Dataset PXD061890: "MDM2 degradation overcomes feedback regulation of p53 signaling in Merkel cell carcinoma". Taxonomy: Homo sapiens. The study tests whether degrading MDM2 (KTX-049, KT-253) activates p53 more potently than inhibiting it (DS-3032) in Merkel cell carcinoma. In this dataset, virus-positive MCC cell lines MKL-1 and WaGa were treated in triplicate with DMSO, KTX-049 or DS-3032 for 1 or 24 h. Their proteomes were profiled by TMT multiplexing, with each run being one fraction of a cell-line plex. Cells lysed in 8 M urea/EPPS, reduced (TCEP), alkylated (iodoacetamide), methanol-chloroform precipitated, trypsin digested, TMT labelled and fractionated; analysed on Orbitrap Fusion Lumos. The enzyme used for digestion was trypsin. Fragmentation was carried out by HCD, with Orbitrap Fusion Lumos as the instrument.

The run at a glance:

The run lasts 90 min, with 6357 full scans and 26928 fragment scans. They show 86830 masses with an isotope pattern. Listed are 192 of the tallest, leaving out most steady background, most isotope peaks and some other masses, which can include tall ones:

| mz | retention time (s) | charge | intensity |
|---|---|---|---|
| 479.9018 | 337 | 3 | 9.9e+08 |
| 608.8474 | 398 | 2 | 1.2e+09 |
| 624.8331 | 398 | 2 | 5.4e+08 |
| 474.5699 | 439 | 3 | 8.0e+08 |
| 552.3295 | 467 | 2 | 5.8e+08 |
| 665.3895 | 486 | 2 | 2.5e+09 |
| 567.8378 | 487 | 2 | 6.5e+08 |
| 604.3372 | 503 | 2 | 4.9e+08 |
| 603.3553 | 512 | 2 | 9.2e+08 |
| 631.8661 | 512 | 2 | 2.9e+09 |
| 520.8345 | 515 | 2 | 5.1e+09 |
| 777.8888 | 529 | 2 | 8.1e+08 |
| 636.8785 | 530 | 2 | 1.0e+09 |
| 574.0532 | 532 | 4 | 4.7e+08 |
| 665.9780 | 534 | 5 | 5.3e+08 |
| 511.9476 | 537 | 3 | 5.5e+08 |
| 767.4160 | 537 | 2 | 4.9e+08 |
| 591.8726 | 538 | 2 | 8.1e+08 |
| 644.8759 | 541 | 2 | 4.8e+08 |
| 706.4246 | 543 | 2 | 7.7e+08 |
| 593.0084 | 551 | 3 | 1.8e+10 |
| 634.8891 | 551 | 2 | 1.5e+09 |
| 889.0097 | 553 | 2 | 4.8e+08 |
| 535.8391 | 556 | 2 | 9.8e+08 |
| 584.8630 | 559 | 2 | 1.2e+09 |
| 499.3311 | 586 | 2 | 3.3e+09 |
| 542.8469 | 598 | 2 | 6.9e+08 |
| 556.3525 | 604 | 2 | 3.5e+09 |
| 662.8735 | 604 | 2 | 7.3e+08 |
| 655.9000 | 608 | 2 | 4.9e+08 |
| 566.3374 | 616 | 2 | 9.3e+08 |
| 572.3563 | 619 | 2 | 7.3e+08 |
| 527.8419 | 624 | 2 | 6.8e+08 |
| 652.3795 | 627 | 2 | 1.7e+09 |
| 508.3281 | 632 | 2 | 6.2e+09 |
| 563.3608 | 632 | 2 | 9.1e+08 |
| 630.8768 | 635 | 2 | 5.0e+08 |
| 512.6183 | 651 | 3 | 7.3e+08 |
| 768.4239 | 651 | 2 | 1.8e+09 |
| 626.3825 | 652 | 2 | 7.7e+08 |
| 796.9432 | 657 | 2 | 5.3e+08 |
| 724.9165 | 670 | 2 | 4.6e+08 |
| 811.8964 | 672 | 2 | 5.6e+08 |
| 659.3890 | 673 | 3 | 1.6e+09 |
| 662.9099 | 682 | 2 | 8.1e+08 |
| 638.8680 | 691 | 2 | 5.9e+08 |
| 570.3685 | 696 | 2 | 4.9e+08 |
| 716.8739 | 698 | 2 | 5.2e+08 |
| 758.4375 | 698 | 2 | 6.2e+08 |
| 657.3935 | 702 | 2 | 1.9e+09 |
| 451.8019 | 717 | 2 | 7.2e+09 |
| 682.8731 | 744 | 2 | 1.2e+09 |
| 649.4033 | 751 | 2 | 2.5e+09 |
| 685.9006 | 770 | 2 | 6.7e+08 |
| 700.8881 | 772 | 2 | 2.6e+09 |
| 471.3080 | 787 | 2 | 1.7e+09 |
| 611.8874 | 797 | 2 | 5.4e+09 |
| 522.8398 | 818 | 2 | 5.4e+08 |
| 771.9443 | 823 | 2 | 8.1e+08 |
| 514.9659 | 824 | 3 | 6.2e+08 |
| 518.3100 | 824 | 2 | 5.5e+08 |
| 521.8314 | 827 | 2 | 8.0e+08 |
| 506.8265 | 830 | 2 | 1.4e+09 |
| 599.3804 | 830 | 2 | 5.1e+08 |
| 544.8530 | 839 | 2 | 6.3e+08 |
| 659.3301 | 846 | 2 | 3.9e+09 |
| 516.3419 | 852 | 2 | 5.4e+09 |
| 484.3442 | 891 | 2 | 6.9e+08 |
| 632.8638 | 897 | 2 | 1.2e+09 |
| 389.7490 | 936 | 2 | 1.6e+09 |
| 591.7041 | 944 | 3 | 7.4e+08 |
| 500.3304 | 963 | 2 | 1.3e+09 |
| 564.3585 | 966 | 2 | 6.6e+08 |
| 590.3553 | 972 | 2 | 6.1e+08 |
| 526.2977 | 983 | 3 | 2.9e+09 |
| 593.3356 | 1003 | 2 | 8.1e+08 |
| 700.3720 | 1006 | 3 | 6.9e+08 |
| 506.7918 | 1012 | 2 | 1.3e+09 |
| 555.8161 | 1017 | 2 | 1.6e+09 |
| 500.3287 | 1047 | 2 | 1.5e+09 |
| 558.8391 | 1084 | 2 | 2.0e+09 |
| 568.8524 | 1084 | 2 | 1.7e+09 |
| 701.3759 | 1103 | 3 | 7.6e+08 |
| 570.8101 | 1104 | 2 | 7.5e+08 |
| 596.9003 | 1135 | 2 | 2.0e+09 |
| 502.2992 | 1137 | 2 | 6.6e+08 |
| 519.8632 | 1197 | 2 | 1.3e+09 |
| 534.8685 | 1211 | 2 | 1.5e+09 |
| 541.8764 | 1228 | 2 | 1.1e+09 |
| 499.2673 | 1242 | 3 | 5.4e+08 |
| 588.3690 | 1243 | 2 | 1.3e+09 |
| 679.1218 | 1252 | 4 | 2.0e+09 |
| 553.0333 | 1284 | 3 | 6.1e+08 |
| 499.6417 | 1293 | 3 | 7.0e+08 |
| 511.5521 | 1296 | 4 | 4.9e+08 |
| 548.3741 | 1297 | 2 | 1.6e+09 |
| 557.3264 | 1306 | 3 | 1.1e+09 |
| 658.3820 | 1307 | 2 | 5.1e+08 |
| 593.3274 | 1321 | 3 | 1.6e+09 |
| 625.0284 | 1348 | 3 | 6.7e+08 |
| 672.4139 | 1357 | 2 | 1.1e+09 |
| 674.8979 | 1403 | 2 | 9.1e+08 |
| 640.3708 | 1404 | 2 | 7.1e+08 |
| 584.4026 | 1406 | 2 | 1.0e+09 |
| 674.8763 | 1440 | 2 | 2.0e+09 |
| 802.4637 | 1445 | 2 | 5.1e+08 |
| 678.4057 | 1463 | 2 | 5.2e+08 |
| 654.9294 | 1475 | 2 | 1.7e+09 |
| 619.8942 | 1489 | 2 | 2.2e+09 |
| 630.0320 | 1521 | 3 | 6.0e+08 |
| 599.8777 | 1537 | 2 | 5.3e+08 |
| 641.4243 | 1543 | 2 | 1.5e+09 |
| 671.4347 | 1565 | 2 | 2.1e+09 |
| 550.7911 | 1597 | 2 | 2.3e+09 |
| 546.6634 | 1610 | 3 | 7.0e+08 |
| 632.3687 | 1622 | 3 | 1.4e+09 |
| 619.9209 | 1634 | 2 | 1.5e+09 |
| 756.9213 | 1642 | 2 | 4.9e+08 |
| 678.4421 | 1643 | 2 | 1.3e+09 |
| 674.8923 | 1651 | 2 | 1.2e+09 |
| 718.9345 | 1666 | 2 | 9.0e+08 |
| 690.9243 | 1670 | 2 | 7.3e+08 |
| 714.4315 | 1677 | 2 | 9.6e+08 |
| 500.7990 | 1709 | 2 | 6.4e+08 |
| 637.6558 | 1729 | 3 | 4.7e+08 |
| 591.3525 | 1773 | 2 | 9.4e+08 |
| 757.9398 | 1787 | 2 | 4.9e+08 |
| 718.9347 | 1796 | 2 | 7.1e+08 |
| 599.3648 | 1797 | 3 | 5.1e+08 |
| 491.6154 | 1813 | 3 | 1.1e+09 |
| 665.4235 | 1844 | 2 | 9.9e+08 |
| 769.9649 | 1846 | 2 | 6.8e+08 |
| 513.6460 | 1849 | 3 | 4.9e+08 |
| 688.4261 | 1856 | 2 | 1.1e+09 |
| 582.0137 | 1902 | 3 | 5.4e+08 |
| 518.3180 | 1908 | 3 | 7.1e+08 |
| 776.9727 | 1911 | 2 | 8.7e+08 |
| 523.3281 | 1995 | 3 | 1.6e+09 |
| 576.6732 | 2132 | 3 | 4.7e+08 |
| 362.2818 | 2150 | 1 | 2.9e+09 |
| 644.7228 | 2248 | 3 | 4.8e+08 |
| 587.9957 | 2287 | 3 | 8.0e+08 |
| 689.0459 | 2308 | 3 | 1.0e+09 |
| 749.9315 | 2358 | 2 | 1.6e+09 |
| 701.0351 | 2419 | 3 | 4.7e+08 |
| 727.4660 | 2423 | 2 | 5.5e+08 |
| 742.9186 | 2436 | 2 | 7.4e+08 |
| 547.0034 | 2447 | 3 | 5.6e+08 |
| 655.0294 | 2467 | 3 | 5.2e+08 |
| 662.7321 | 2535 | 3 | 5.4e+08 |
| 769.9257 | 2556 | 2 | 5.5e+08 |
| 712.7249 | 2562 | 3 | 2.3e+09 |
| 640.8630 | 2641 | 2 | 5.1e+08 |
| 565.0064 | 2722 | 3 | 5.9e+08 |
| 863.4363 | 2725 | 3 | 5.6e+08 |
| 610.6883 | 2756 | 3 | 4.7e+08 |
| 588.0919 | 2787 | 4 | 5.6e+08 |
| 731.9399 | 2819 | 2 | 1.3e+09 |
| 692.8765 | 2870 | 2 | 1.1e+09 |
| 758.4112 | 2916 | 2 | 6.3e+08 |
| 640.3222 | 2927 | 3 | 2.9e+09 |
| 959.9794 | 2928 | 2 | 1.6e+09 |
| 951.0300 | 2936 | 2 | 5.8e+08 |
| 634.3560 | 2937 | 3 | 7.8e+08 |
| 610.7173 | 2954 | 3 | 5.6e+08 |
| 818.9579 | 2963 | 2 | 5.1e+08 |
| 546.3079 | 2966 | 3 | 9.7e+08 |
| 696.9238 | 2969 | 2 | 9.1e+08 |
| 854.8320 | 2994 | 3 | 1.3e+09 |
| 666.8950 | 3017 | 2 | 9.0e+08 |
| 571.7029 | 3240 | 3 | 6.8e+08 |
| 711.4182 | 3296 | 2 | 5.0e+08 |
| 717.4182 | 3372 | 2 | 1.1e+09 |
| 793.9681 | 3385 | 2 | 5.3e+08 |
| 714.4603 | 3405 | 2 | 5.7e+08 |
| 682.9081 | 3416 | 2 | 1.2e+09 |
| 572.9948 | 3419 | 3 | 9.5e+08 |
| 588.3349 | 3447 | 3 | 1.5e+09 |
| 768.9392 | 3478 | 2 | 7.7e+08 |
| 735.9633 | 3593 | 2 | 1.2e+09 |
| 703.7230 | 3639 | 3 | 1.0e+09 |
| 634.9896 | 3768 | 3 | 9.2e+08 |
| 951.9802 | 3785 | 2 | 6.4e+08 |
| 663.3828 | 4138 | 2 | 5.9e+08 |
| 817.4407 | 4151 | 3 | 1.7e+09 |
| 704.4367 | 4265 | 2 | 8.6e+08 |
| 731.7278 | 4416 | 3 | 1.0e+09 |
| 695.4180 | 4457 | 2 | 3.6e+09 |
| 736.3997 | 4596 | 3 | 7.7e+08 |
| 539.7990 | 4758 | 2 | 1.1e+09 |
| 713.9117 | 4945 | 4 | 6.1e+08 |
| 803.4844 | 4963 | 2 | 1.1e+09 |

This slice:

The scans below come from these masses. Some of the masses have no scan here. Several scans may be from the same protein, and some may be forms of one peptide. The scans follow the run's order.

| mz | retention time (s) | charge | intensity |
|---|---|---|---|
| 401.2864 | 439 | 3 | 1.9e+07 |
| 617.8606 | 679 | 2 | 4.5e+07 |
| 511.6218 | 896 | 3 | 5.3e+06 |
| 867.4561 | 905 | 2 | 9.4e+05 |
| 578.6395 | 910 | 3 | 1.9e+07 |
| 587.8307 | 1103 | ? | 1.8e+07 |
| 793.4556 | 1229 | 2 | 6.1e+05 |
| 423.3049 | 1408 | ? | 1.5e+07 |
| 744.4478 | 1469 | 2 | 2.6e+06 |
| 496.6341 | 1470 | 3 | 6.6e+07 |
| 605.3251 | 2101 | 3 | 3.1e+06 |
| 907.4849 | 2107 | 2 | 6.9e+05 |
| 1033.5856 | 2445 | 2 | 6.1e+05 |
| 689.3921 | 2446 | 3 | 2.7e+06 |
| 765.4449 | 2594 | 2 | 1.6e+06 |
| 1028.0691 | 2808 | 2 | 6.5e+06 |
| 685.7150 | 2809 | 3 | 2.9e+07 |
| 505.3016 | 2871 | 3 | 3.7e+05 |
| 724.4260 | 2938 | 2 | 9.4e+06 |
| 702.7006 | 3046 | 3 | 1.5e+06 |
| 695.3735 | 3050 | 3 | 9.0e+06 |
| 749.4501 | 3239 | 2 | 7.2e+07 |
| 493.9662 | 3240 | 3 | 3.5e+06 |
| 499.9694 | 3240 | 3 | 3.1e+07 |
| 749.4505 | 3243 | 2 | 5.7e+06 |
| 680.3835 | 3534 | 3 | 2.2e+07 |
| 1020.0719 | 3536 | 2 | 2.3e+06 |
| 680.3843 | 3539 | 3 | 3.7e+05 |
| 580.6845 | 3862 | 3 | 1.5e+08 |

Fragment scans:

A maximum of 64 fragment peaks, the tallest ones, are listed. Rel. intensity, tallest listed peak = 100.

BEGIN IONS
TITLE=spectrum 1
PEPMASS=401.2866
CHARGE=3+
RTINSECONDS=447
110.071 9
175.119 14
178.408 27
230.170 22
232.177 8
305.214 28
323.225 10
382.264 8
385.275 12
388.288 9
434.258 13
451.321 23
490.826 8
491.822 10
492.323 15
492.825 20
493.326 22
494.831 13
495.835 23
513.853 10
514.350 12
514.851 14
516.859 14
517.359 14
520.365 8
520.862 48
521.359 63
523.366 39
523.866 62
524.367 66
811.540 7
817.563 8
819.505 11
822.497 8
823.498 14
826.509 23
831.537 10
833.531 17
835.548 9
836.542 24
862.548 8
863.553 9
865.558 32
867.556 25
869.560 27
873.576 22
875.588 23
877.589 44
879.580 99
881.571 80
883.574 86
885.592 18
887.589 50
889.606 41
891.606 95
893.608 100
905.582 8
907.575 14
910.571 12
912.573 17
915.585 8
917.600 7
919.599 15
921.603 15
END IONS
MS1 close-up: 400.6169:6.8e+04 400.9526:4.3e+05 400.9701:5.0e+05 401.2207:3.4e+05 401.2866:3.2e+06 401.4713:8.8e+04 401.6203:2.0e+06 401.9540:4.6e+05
First choice: unassigned

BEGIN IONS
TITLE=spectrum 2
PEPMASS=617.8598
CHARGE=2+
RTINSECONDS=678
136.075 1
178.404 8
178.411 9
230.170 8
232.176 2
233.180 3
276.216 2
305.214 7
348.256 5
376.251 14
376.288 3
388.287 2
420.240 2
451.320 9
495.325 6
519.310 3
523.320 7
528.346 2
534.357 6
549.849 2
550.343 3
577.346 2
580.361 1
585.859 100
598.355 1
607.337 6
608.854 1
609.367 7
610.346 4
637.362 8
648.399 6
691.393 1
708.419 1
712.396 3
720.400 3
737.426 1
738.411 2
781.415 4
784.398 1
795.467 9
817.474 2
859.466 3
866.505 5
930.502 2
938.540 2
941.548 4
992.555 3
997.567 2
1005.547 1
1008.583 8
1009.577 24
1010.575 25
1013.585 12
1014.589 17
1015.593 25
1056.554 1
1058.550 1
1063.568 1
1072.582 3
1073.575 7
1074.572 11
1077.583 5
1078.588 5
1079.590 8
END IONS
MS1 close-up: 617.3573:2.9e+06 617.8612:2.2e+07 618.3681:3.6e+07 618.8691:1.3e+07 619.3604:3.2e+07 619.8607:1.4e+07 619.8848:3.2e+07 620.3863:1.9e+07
First choice: unknown

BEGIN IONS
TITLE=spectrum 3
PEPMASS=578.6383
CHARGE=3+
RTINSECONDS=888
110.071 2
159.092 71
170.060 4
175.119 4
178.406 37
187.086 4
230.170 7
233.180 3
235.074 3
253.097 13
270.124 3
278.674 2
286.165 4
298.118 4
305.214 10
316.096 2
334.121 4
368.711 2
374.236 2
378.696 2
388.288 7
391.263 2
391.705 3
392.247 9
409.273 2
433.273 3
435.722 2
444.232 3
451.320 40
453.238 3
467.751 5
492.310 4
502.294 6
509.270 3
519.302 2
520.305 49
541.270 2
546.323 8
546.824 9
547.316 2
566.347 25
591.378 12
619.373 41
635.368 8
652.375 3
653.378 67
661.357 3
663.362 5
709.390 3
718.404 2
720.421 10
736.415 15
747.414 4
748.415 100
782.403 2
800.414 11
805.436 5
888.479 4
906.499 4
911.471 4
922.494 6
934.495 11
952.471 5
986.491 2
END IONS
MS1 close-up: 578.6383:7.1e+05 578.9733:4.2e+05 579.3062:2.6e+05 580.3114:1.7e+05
First choice: [+304.2071]-SQVEWM[+15.9949]SDK[+304.2071]
Est. probability: 99%
Explained peaks:
159.092: immonium W
235.074: internal M[+15.9949]S
305.214: intact tag
334.121: internal WM[+15.9949]
391.705: y4-H2O++
392.247: b1
451.320: y1
492.310: a2
502.294: b2-H2O
520.305: b2
566.347: y2
591.378: a3
619.373: b3
635.368: y3-H2O
653.378: y3
720.421: a4
736.415: y4-CH4SO
748.415: b4
782.403: y4-H2O
800.414: y4
906.499: a5
922.494: y5-CH4SO
934.495: b5
986.491: y5

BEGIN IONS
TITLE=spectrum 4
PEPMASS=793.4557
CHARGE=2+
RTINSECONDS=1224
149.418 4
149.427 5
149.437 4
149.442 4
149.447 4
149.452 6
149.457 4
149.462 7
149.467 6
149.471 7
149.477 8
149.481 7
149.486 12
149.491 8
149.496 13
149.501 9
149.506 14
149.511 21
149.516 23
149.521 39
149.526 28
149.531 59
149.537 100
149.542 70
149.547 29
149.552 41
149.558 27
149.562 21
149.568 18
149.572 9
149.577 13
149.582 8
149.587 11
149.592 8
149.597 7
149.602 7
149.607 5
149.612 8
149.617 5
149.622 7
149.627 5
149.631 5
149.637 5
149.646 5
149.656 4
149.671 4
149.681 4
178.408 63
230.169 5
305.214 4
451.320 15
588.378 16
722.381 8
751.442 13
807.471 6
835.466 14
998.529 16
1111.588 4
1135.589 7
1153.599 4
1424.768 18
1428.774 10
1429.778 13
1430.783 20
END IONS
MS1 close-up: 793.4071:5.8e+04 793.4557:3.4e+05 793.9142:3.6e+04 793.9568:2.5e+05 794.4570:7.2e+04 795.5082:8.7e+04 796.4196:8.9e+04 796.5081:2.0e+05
First choice: [+304.2071]-GLC[+57.0215]SIYHK[+304.2071]
Est. probability: 90%
Explained peaks:
305.214: intact tag
451.320: y1
588.378: y2
722.381: b4
751.442: y3
807.471: a5
835.466: b5
998.529: b6
1111.588: y6
1135.589: b7

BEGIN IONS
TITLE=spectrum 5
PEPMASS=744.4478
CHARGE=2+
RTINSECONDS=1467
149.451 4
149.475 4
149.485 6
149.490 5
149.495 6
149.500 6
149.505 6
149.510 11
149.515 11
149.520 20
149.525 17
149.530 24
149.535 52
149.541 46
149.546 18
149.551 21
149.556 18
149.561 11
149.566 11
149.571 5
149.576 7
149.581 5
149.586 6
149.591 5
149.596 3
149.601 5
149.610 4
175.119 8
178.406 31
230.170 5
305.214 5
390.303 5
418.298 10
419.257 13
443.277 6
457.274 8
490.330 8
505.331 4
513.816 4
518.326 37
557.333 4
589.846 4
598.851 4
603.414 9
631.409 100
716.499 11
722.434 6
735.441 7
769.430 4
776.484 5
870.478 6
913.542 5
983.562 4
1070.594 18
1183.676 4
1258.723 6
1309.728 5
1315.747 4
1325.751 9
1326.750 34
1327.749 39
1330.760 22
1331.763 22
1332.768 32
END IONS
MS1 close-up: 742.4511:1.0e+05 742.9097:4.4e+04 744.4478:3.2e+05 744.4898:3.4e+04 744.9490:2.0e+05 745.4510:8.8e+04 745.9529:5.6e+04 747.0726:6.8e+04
First choice: [+304.2071]-LSLTGHISTVR
Est. probability: 90%
Explained peaks:
175.119: y1
305.214: intact tag
390.303: a1
418.298: b1
457.274: b6++
505.331: b2
513.816: b7++
557.333: b8++
598.851: b9-H2O++
735.441: precursor-H2O++
769.430: y7
776.484: b5
870.478: y8
913.542: b6
983.562: y9
1070.594: y10

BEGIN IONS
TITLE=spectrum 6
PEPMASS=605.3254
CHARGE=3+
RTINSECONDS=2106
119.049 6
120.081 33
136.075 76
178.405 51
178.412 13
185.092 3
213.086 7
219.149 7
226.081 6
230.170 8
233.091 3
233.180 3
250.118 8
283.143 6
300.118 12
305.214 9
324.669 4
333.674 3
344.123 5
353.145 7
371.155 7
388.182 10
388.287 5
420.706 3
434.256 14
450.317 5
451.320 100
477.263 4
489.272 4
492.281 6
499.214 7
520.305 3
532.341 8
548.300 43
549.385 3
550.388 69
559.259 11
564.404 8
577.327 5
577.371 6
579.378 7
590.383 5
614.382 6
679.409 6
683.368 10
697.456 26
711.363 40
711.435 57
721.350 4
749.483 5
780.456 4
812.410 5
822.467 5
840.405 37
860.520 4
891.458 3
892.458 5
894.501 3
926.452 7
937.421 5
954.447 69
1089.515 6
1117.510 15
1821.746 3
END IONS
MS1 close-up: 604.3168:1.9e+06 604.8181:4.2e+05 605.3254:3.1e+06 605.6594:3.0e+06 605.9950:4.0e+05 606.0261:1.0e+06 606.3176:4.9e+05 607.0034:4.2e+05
First choice: [+304.2071]-ENYENYFVK[+304.2071]
Est. probability: 99%
Explained peaks:
120.081: immonium F
136.075: immonium Y
305.214: intact tag
434.256: b1
451.320: y1
520.305: a2
548.300: b2
550.388: y2
683.368: a3
697.456: y3
711.363: b3
812.410: a4
840.405: b4
860.520: y4
926.452: a5
937.421: b5-NH3
954.447: b5
1089.515: a6
1117.510: b6

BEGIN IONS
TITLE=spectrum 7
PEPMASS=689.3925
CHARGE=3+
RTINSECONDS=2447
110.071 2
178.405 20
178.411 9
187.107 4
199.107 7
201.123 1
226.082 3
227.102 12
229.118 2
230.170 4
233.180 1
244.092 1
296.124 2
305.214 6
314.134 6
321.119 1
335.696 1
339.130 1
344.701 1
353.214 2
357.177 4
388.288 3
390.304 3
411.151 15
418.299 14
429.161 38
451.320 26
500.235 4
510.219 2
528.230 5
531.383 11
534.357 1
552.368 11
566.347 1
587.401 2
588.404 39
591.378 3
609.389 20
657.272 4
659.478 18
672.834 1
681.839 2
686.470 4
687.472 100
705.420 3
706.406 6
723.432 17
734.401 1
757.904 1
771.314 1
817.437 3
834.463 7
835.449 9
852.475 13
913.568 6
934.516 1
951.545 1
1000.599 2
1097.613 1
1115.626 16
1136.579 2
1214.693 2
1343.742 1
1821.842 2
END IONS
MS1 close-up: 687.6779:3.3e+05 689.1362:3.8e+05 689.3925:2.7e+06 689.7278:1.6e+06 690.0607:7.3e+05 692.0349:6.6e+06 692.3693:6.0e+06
First choice: [+304.2071]-LIGVPESDVENGTK[+304.2071]
Est. probability: 99%
Explained peaks:
199.107: internal PE-CO
201.123: internal VE-CO
226.082: internal EN-H2O
227.102: internal PE
229.118: internal VE
244.092: internal EN
296.124: internal PES-H2O
305.214: intact tag
314.134: internal PES
353.214: y4-H2O++
390.304: a1
418.299: b1
429.161: internal PESD
451.320: y1
528.230: internal PESDV
531.383: b2
534.357: y2-H2O
552.368: y2
588.404: b3
591.378: y3-H2O
609.389: y3
657.272: internal PESDVE
659.478: a4
681.839: y10-NH3++
687.472: b4
705.420: y4-H2O
706.406: y4-NH3
723.432: y4
834.463: y5-H2O
835.449: y5-NH3
852.475: y5
913.568: b6
934.516: y6-NH3
951.545: y6
1000.599: b7
1097.613: b8-H2O
1115.626: b8
1136.579: y8-NH3
1214.693: b9
1343.742: b10

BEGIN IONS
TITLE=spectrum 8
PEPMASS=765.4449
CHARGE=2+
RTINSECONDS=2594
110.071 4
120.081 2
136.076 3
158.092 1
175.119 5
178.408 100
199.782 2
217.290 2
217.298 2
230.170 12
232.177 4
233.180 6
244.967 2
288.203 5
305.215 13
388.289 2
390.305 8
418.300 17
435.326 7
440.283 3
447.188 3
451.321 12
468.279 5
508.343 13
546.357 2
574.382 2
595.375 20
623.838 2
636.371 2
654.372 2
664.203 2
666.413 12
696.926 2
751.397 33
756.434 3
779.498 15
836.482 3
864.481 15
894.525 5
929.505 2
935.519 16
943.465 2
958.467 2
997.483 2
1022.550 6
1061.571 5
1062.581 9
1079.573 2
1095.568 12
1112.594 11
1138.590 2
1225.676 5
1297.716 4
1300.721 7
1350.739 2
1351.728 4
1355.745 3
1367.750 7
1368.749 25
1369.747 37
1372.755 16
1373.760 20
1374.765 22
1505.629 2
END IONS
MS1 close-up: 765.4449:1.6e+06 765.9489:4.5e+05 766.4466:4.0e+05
First choice: [+304.2071]-IW[+31.9898]DLASGK[+304.2071]
Est. probability: 90%
Explained peaks:
305.215: intact tag
390.305: a1
418.300: b1
447.188: internal W[+31.9898]DL
451.321: y1
508.343: y2
595.375: y3
636.371: b2
666.413: y4
751.397: b3
779.498: y5
836.482: a4
864.481: b4
894.525: y6
935.519: b5
1022.550: b6
1061.571: b7-H2O
1079.573: b7
1095.568: y7-NH3
1112.594: y7

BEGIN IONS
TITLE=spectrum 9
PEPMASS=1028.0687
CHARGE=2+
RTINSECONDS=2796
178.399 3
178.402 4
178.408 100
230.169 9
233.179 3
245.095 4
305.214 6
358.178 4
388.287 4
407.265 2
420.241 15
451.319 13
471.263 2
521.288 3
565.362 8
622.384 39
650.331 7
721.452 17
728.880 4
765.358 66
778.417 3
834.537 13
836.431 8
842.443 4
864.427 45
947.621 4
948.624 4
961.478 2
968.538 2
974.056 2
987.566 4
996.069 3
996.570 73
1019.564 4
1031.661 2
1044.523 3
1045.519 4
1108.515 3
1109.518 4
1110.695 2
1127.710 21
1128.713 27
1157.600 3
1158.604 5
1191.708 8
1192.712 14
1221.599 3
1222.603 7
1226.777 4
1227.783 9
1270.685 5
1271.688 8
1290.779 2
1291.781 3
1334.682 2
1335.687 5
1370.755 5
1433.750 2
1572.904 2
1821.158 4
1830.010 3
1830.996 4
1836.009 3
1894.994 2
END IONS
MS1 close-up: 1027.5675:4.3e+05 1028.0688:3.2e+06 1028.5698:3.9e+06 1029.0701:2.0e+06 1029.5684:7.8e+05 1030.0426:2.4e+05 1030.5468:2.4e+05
First choice: [+304.2071]-DTEDVPM[+15.9949]ILVGNK[+304.2071]
Est. probability: 99%
Explained peaks:
305.214: intact tag
358.178: internal PM[+15.9949]I
420.241: b1
451.319: y1
471.263: internal PM[+15.9949]IL
521.288: b2
565.362: y2
622.384: y3
650.331: b3
721.452: y4
765.358: b4
834.537: y5
836.431: a5
864.427: b5
947.621: y6
948.624: y6 13C
961.478: b6
996.069: precursor-CH4SO++
1044.523: b7-CH4SO
1045.519: b7-CH4SO 13C
1108.515: b7
1127.710: y8-CH4SO
1128.713: y8-CH4SO 13C
1157.600: b8-CH4SO
1191.708: y8
1221.599: b8
1226.777: y9-CH4SO
1270.685: b9-CH4SO
1290.779: y9
1291.781: y9 13C
1334.682: b9
1433.750: b10

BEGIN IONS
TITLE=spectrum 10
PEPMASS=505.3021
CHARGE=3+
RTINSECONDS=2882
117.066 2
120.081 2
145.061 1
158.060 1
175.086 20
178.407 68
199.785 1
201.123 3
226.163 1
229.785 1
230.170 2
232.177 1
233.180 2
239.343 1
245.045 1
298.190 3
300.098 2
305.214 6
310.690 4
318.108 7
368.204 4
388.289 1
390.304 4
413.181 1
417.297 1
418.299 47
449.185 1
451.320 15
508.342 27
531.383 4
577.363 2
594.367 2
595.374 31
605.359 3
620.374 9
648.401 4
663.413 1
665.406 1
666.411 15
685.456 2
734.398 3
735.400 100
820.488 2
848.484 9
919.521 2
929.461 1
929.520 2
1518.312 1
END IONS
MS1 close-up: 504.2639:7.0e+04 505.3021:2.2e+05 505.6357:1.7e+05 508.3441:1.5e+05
Relative to scan 8, this peptide measures about 15.99 Da lighter. Shared peaks include scan 8's b1, y1, y2, y3 and y4. Moved by the same mass: scan 8's b2 to 620.374, b3 to 735.400, b4 to 848.484, b5 to 919.521.
First choice: [+304.2071]-IW[+15.9949]DLASGK[+304.2071]
Est. probability: 90%
Explained peaks:
117.066: internal SG-CO
145.061: internal SG
226.163: y1++
298.190: y3++
305.214: intact tag
318.108: internal W[+15.9949]D
390.304: a1
418.299: b1
451.320: y1
508.342: y2
577.363: y3-H2O
595.374: y3
620.374: b2
648.401: y4-H2O
666.411: y4
735.400: b3
820.488: a4
848.484: b4
919.521: b5

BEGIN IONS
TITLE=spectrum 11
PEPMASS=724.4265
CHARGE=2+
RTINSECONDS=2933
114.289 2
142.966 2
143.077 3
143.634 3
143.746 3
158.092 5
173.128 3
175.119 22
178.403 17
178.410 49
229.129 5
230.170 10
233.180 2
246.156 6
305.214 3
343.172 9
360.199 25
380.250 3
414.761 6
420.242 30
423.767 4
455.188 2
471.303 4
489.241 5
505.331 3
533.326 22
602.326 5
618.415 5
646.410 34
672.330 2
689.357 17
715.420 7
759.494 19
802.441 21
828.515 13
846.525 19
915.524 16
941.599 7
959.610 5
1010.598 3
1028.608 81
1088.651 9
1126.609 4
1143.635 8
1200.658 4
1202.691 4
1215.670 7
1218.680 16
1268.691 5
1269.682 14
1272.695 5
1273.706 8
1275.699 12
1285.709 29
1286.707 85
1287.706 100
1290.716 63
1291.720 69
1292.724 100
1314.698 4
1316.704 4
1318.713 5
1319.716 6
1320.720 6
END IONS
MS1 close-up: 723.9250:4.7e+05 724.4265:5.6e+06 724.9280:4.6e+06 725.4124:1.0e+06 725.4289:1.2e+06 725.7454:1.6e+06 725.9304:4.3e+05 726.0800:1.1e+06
First choice: [+304.2071]-DLIISIENAR
Est. probability: 99%
Explained peaks:
158.092: y1-NH3
175.119: y1
229.129: y2-NH3
246.156: y2
305.214: intact tag
343.172: y3-NH3
360.199: y3
420.242: b1
489.241: y4
505.331: a2
533.326: b2
602.326: y5
618.415: a3
646.410: b3
672.330: y6-NH3
689.357: y6
715.420: precursor-H2O++
759.494: b4
802.441: y7
828.515: b5-H2O
846.525: b5
915.524: y8
941.599: b6-H2O
959.610: b6
1010.598: y9-H2O
1028.608: y9
1088.651: b7
1202.691: b8

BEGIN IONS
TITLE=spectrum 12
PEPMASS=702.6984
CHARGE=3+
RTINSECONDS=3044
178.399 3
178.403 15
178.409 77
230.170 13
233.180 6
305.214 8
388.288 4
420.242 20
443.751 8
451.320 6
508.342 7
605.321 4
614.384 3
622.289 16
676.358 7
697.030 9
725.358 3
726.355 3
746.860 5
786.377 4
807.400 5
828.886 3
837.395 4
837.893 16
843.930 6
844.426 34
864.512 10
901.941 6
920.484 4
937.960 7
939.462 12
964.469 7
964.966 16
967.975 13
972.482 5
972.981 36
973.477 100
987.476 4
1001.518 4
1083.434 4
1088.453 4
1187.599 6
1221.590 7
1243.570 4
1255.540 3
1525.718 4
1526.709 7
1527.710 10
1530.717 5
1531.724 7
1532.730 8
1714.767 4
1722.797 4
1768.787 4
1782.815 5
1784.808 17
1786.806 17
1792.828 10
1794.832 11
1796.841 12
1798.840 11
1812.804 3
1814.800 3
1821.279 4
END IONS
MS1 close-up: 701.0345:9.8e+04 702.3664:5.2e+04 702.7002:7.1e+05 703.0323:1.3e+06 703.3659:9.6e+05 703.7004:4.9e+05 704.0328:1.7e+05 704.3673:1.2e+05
First choice: unknown

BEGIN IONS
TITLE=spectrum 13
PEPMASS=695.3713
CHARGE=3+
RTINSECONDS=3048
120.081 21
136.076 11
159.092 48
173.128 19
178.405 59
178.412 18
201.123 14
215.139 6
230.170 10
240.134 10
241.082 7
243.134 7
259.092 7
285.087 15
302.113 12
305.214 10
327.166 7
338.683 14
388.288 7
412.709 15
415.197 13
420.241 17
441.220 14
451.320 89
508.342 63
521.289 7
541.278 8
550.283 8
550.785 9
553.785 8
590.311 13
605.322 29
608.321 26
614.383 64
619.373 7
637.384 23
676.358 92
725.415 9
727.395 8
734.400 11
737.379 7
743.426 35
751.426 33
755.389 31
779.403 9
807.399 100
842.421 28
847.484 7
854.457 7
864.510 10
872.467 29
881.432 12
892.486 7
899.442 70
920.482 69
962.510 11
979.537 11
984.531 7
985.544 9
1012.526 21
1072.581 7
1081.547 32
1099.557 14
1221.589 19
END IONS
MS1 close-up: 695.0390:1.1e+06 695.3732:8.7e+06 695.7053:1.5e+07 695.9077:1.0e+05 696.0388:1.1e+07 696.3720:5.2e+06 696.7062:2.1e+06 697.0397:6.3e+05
First choice: [+304.2071]-DTSFSGLSLEEYK[+304.2071]
Est. probability: 99%
Explained peaks:
120.081: immonium F
136.076: immonium Y
305.214: intact tag
420.241: b1
451.320: y1
521.289: b2
590.311: b3-H2O
608.321: b3
614.383: y2
725.415: y3-H2O
727.395: a4
737.379: b4-H2O
743.426: y3
755.389: b4
842.421: b5
854.457: y4-H2O
872.467: y4
881.432: b6-H2O
899.442: b6
984.531: a7
985.544: y5
1012.526: b7
1072.581: y6
1081.547: b8-H2O
1099.557: b8

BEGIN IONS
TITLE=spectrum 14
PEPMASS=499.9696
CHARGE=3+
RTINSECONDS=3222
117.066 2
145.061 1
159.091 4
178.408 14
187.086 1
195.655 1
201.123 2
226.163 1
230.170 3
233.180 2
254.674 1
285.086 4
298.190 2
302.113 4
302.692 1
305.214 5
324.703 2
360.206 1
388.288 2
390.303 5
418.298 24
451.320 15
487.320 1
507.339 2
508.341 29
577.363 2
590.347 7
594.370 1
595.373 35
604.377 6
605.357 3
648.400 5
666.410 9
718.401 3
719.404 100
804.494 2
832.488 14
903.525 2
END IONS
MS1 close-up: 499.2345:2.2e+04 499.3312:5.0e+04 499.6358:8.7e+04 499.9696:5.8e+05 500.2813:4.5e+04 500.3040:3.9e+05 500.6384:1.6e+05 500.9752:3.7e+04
Relative to scan 10, this peptide measures about 16.00 Da lighter. Recurring here: that scan's b1, y1, y1++, y2, y3, y3++ and y4. Shifted by that mass: scan 10's b2 to 604.377, b3 to 719.404, b4 to 832.488, b5 to 903.525.
First choice: [+304.2071]-IWDLASGK[+304.2071]
Est. probability: 99%
Explained peaks:
117.066: internal SG-CO
145.061: internal SG
159.091: immonium W
226.163: y1++
254.674: y2++
298.190: y3++
302.113: internal WD
305.214: intact tag
324.703: y4-H2O++
390.303: a1
418.298: b1
451.320: y1
508.341: y2
577.363: y3-H2O
595.373: y3
604.377: b2
648.400: y4-H2O
666.410: y4
719.404: b3
804.494: a4
832.488: b4
903.525: b5

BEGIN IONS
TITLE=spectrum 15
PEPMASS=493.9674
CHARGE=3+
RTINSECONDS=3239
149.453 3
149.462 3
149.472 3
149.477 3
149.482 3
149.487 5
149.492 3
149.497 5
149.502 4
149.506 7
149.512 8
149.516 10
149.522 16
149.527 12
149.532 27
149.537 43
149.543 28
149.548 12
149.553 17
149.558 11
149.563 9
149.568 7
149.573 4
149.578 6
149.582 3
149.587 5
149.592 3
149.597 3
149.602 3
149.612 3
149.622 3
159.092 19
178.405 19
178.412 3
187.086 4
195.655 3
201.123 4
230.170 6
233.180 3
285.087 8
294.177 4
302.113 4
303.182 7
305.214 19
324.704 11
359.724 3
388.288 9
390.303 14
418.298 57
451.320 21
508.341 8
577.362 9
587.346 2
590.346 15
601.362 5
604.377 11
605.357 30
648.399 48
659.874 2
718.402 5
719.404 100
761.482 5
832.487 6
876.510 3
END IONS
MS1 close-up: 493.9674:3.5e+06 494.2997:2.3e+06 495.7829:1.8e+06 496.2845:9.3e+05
Compared with scan 14, this peptide measures about 18.01 Da lighter. Shared peaks include scan 14's b1, b2, b3, b4, y1 and y2. Shifted by that mass: that scan's y3 to 577.362, y4 to 648.399.
First choice: [+304.2071]-IWDLAS[-18.0106]GK[+304.2071]
Est. probability: 90%
Explained peaks:
159.092: immonium W
302.113: internal WD
305.214: intact tag
324.704: y4++
390.303: a1
418.298: b1
451.320: y1
508.341: y2
577.362: y3
604.377: b2
648.399: y4
719.404: b3
761.482: y5
832.487: b4
876.510: y6

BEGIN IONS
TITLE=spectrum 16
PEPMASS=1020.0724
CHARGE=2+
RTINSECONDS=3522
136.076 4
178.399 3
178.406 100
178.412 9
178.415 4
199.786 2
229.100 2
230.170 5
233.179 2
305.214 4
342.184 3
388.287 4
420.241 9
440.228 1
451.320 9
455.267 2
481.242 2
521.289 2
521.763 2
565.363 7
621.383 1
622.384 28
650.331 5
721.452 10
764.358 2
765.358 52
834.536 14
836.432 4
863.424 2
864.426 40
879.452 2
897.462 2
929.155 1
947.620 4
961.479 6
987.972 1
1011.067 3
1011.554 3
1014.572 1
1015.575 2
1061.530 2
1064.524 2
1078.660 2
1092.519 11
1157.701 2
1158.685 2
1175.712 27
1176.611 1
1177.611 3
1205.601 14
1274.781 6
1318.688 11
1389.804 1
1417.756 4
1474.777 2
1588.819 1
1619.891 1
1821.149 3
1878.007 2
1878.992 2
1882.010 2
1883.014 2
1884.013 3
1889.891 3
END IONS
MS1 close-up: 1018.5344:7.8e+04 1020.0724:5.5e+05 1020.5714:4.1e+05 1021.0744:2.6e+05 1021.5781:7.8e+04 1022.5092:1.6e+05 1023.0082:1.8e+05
Relative to scan 9, this peptide measures about 15.99 Da lighter. Shared peaks include scan 9's b5, b6, y1, y2, y3, y4, y5 and y6. Moved by the same mass: scan 9's b7 to 1092.519, b8 to 1205.601, b9 to 1318.688, b10 to 1417.756, y8 to 1175.712.
First choice: [+304.2071]-DTEDVPMILVGNK[+304.2071]
Est. probability: 99%
Explained peaks:
229.100: internal PM
305.214: intact tag
342.184: internal PMI
420.241: b1
451.320: y1
455.267: internal PMIL
521.289: b2
565.363: y2
622.384: y3
650.331: b3
721.452: y4
765.358: b4
834.536: y5
836.432: a5
864.426: b5
947.620: y6
961.479: b6
1011.067: precursor-H2O++
1011.554: precursor-NH3++
1064.524: a7
1078.660: y7
1092.519: b7
1158.685: y8-NH3
1175.712: y8
1177.611: a8
1205.601: b8
1274.781: y9
1318.688: b9
1389.804: y10
1417.756: b10
1474.777: b11
1588.819: b12
1619.891: y12

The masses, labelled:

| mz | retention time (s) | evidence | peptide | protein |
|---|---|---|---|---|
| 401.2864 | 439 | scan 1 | unlabelled | - |
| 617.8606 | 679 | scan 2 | unlabelled | - |
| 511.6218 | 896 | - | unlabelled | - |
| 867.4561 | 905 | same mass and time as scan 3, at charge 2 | [+304.2071]-SQVEWM[+15.9949]SDK[+304.2071] | CPSF2 |
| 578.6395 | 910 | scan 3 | [+304.2071]-SQVEWM[+15.9949]SDK[+304.2071] | CPSF2 |
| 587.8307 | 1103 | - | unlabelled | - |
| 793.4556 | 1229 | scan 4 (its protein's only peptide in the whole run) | [+304.2071]-GLC[+57.0215]SIYHK[+304.2071] | MSH3 (rests on one peptide) |
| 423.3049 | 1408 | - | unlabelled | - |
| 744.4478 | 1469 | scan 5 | [+304.2071]-LSLTGHISTVR | PLRG1 |
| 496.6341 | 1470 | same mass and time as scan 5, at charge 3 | [+304.2071]-LSLTGHISTVR | PLRG1 |
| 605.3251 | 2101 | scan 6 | [+304.2071]-ENYENYFVK[+304.2071] | QRSL1 |
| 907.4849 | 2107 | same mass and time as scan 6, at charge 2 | [+304.2071]-ENYENYFVK[+304.2071] | QRSL1 |
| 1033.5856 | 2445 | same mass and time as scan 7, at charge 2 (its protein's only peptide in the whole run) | [+304.2071]-LIGVPESDVENGTK[+304.2071] | L1RE1 (rests on one peptide) |
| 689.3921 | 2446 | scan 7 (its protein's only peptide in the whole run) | [+304.2071]-LIGVPESDVENGTK[+304.2071] | L1RE1 (rests on one peptide) |
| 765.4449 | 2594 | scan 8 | [+304.2071]-IW[+31.9898]DLASGK[+304.2071] | PLRG1 |
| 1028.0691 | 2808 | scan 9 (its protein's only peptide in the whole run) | [+304.2071]-DTEDVPM[+15.9949]ILVGNK[+304.2071] | RAP1A (rests on one peptide) |
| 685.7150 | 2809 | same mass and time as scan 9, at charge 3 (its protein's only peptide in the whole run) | [+304.2071]-DTEDVPM[+15.9949]ILVGNK[+304.2071] | RAP1A (rests on one peptide) |
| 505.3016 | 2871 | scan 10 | [+304.2071]-IW[+15.9949]DLASGK[+304.2071] | PLRG1 |
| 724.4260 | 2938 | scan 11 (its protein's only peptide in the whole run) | [+304.2071]-DLIISIENAR | CLCN5 (rests on one peptide) |
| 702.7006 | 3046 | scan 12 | unlabelled | - |
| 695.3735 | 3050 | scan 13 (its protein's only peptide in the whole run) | [+304.2071]-DTSFSGLSLEEYK[+304.2071] | UQCC2 (rests on one peptide) |
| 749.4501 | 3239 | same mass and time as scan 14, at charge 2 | [+304.2071]-IWDLASGK[+304.2071] | PLRG1 |
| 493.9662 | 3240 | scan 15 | [+304.2071]-IWDLAS[-18.0106]GK[+304.2071] | PLRG1 |
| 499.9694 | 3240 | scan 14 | [+304.2071]-IWDLASGK[+304.2071] | PLRG1 |
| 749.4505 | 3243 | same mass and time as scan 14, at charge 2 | [+304.2071]-IWDLASGK[+304.2071] | PLRG1 |
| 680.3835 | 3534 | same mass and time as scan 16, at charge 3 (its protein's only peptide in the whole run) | [+304.2071]-DTEDVPMILVGNK[+304.2071] | RAP1A (rests on one peptide) |
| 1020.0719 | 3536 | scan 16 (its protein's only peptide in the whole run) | [+304.2071]-DTEDVPMILVGNK[+304.2071] | RAP1A (rests on one peptide) |
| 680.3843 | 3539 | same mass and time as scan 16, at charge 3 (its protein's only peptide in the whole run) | [+304.2071]-DTEDVPMILVGNK[+304.2071] | RAP1A (rests on one peptide) |
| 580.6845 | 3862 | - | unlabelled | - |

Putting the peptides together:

- Scans 5, 8, 10, 14 and 15: 2 peptides of Pleiotropic regulator 1 (PLRG1, O43660). These scans cover residues 230-237 and 240-250 of its 514 residues.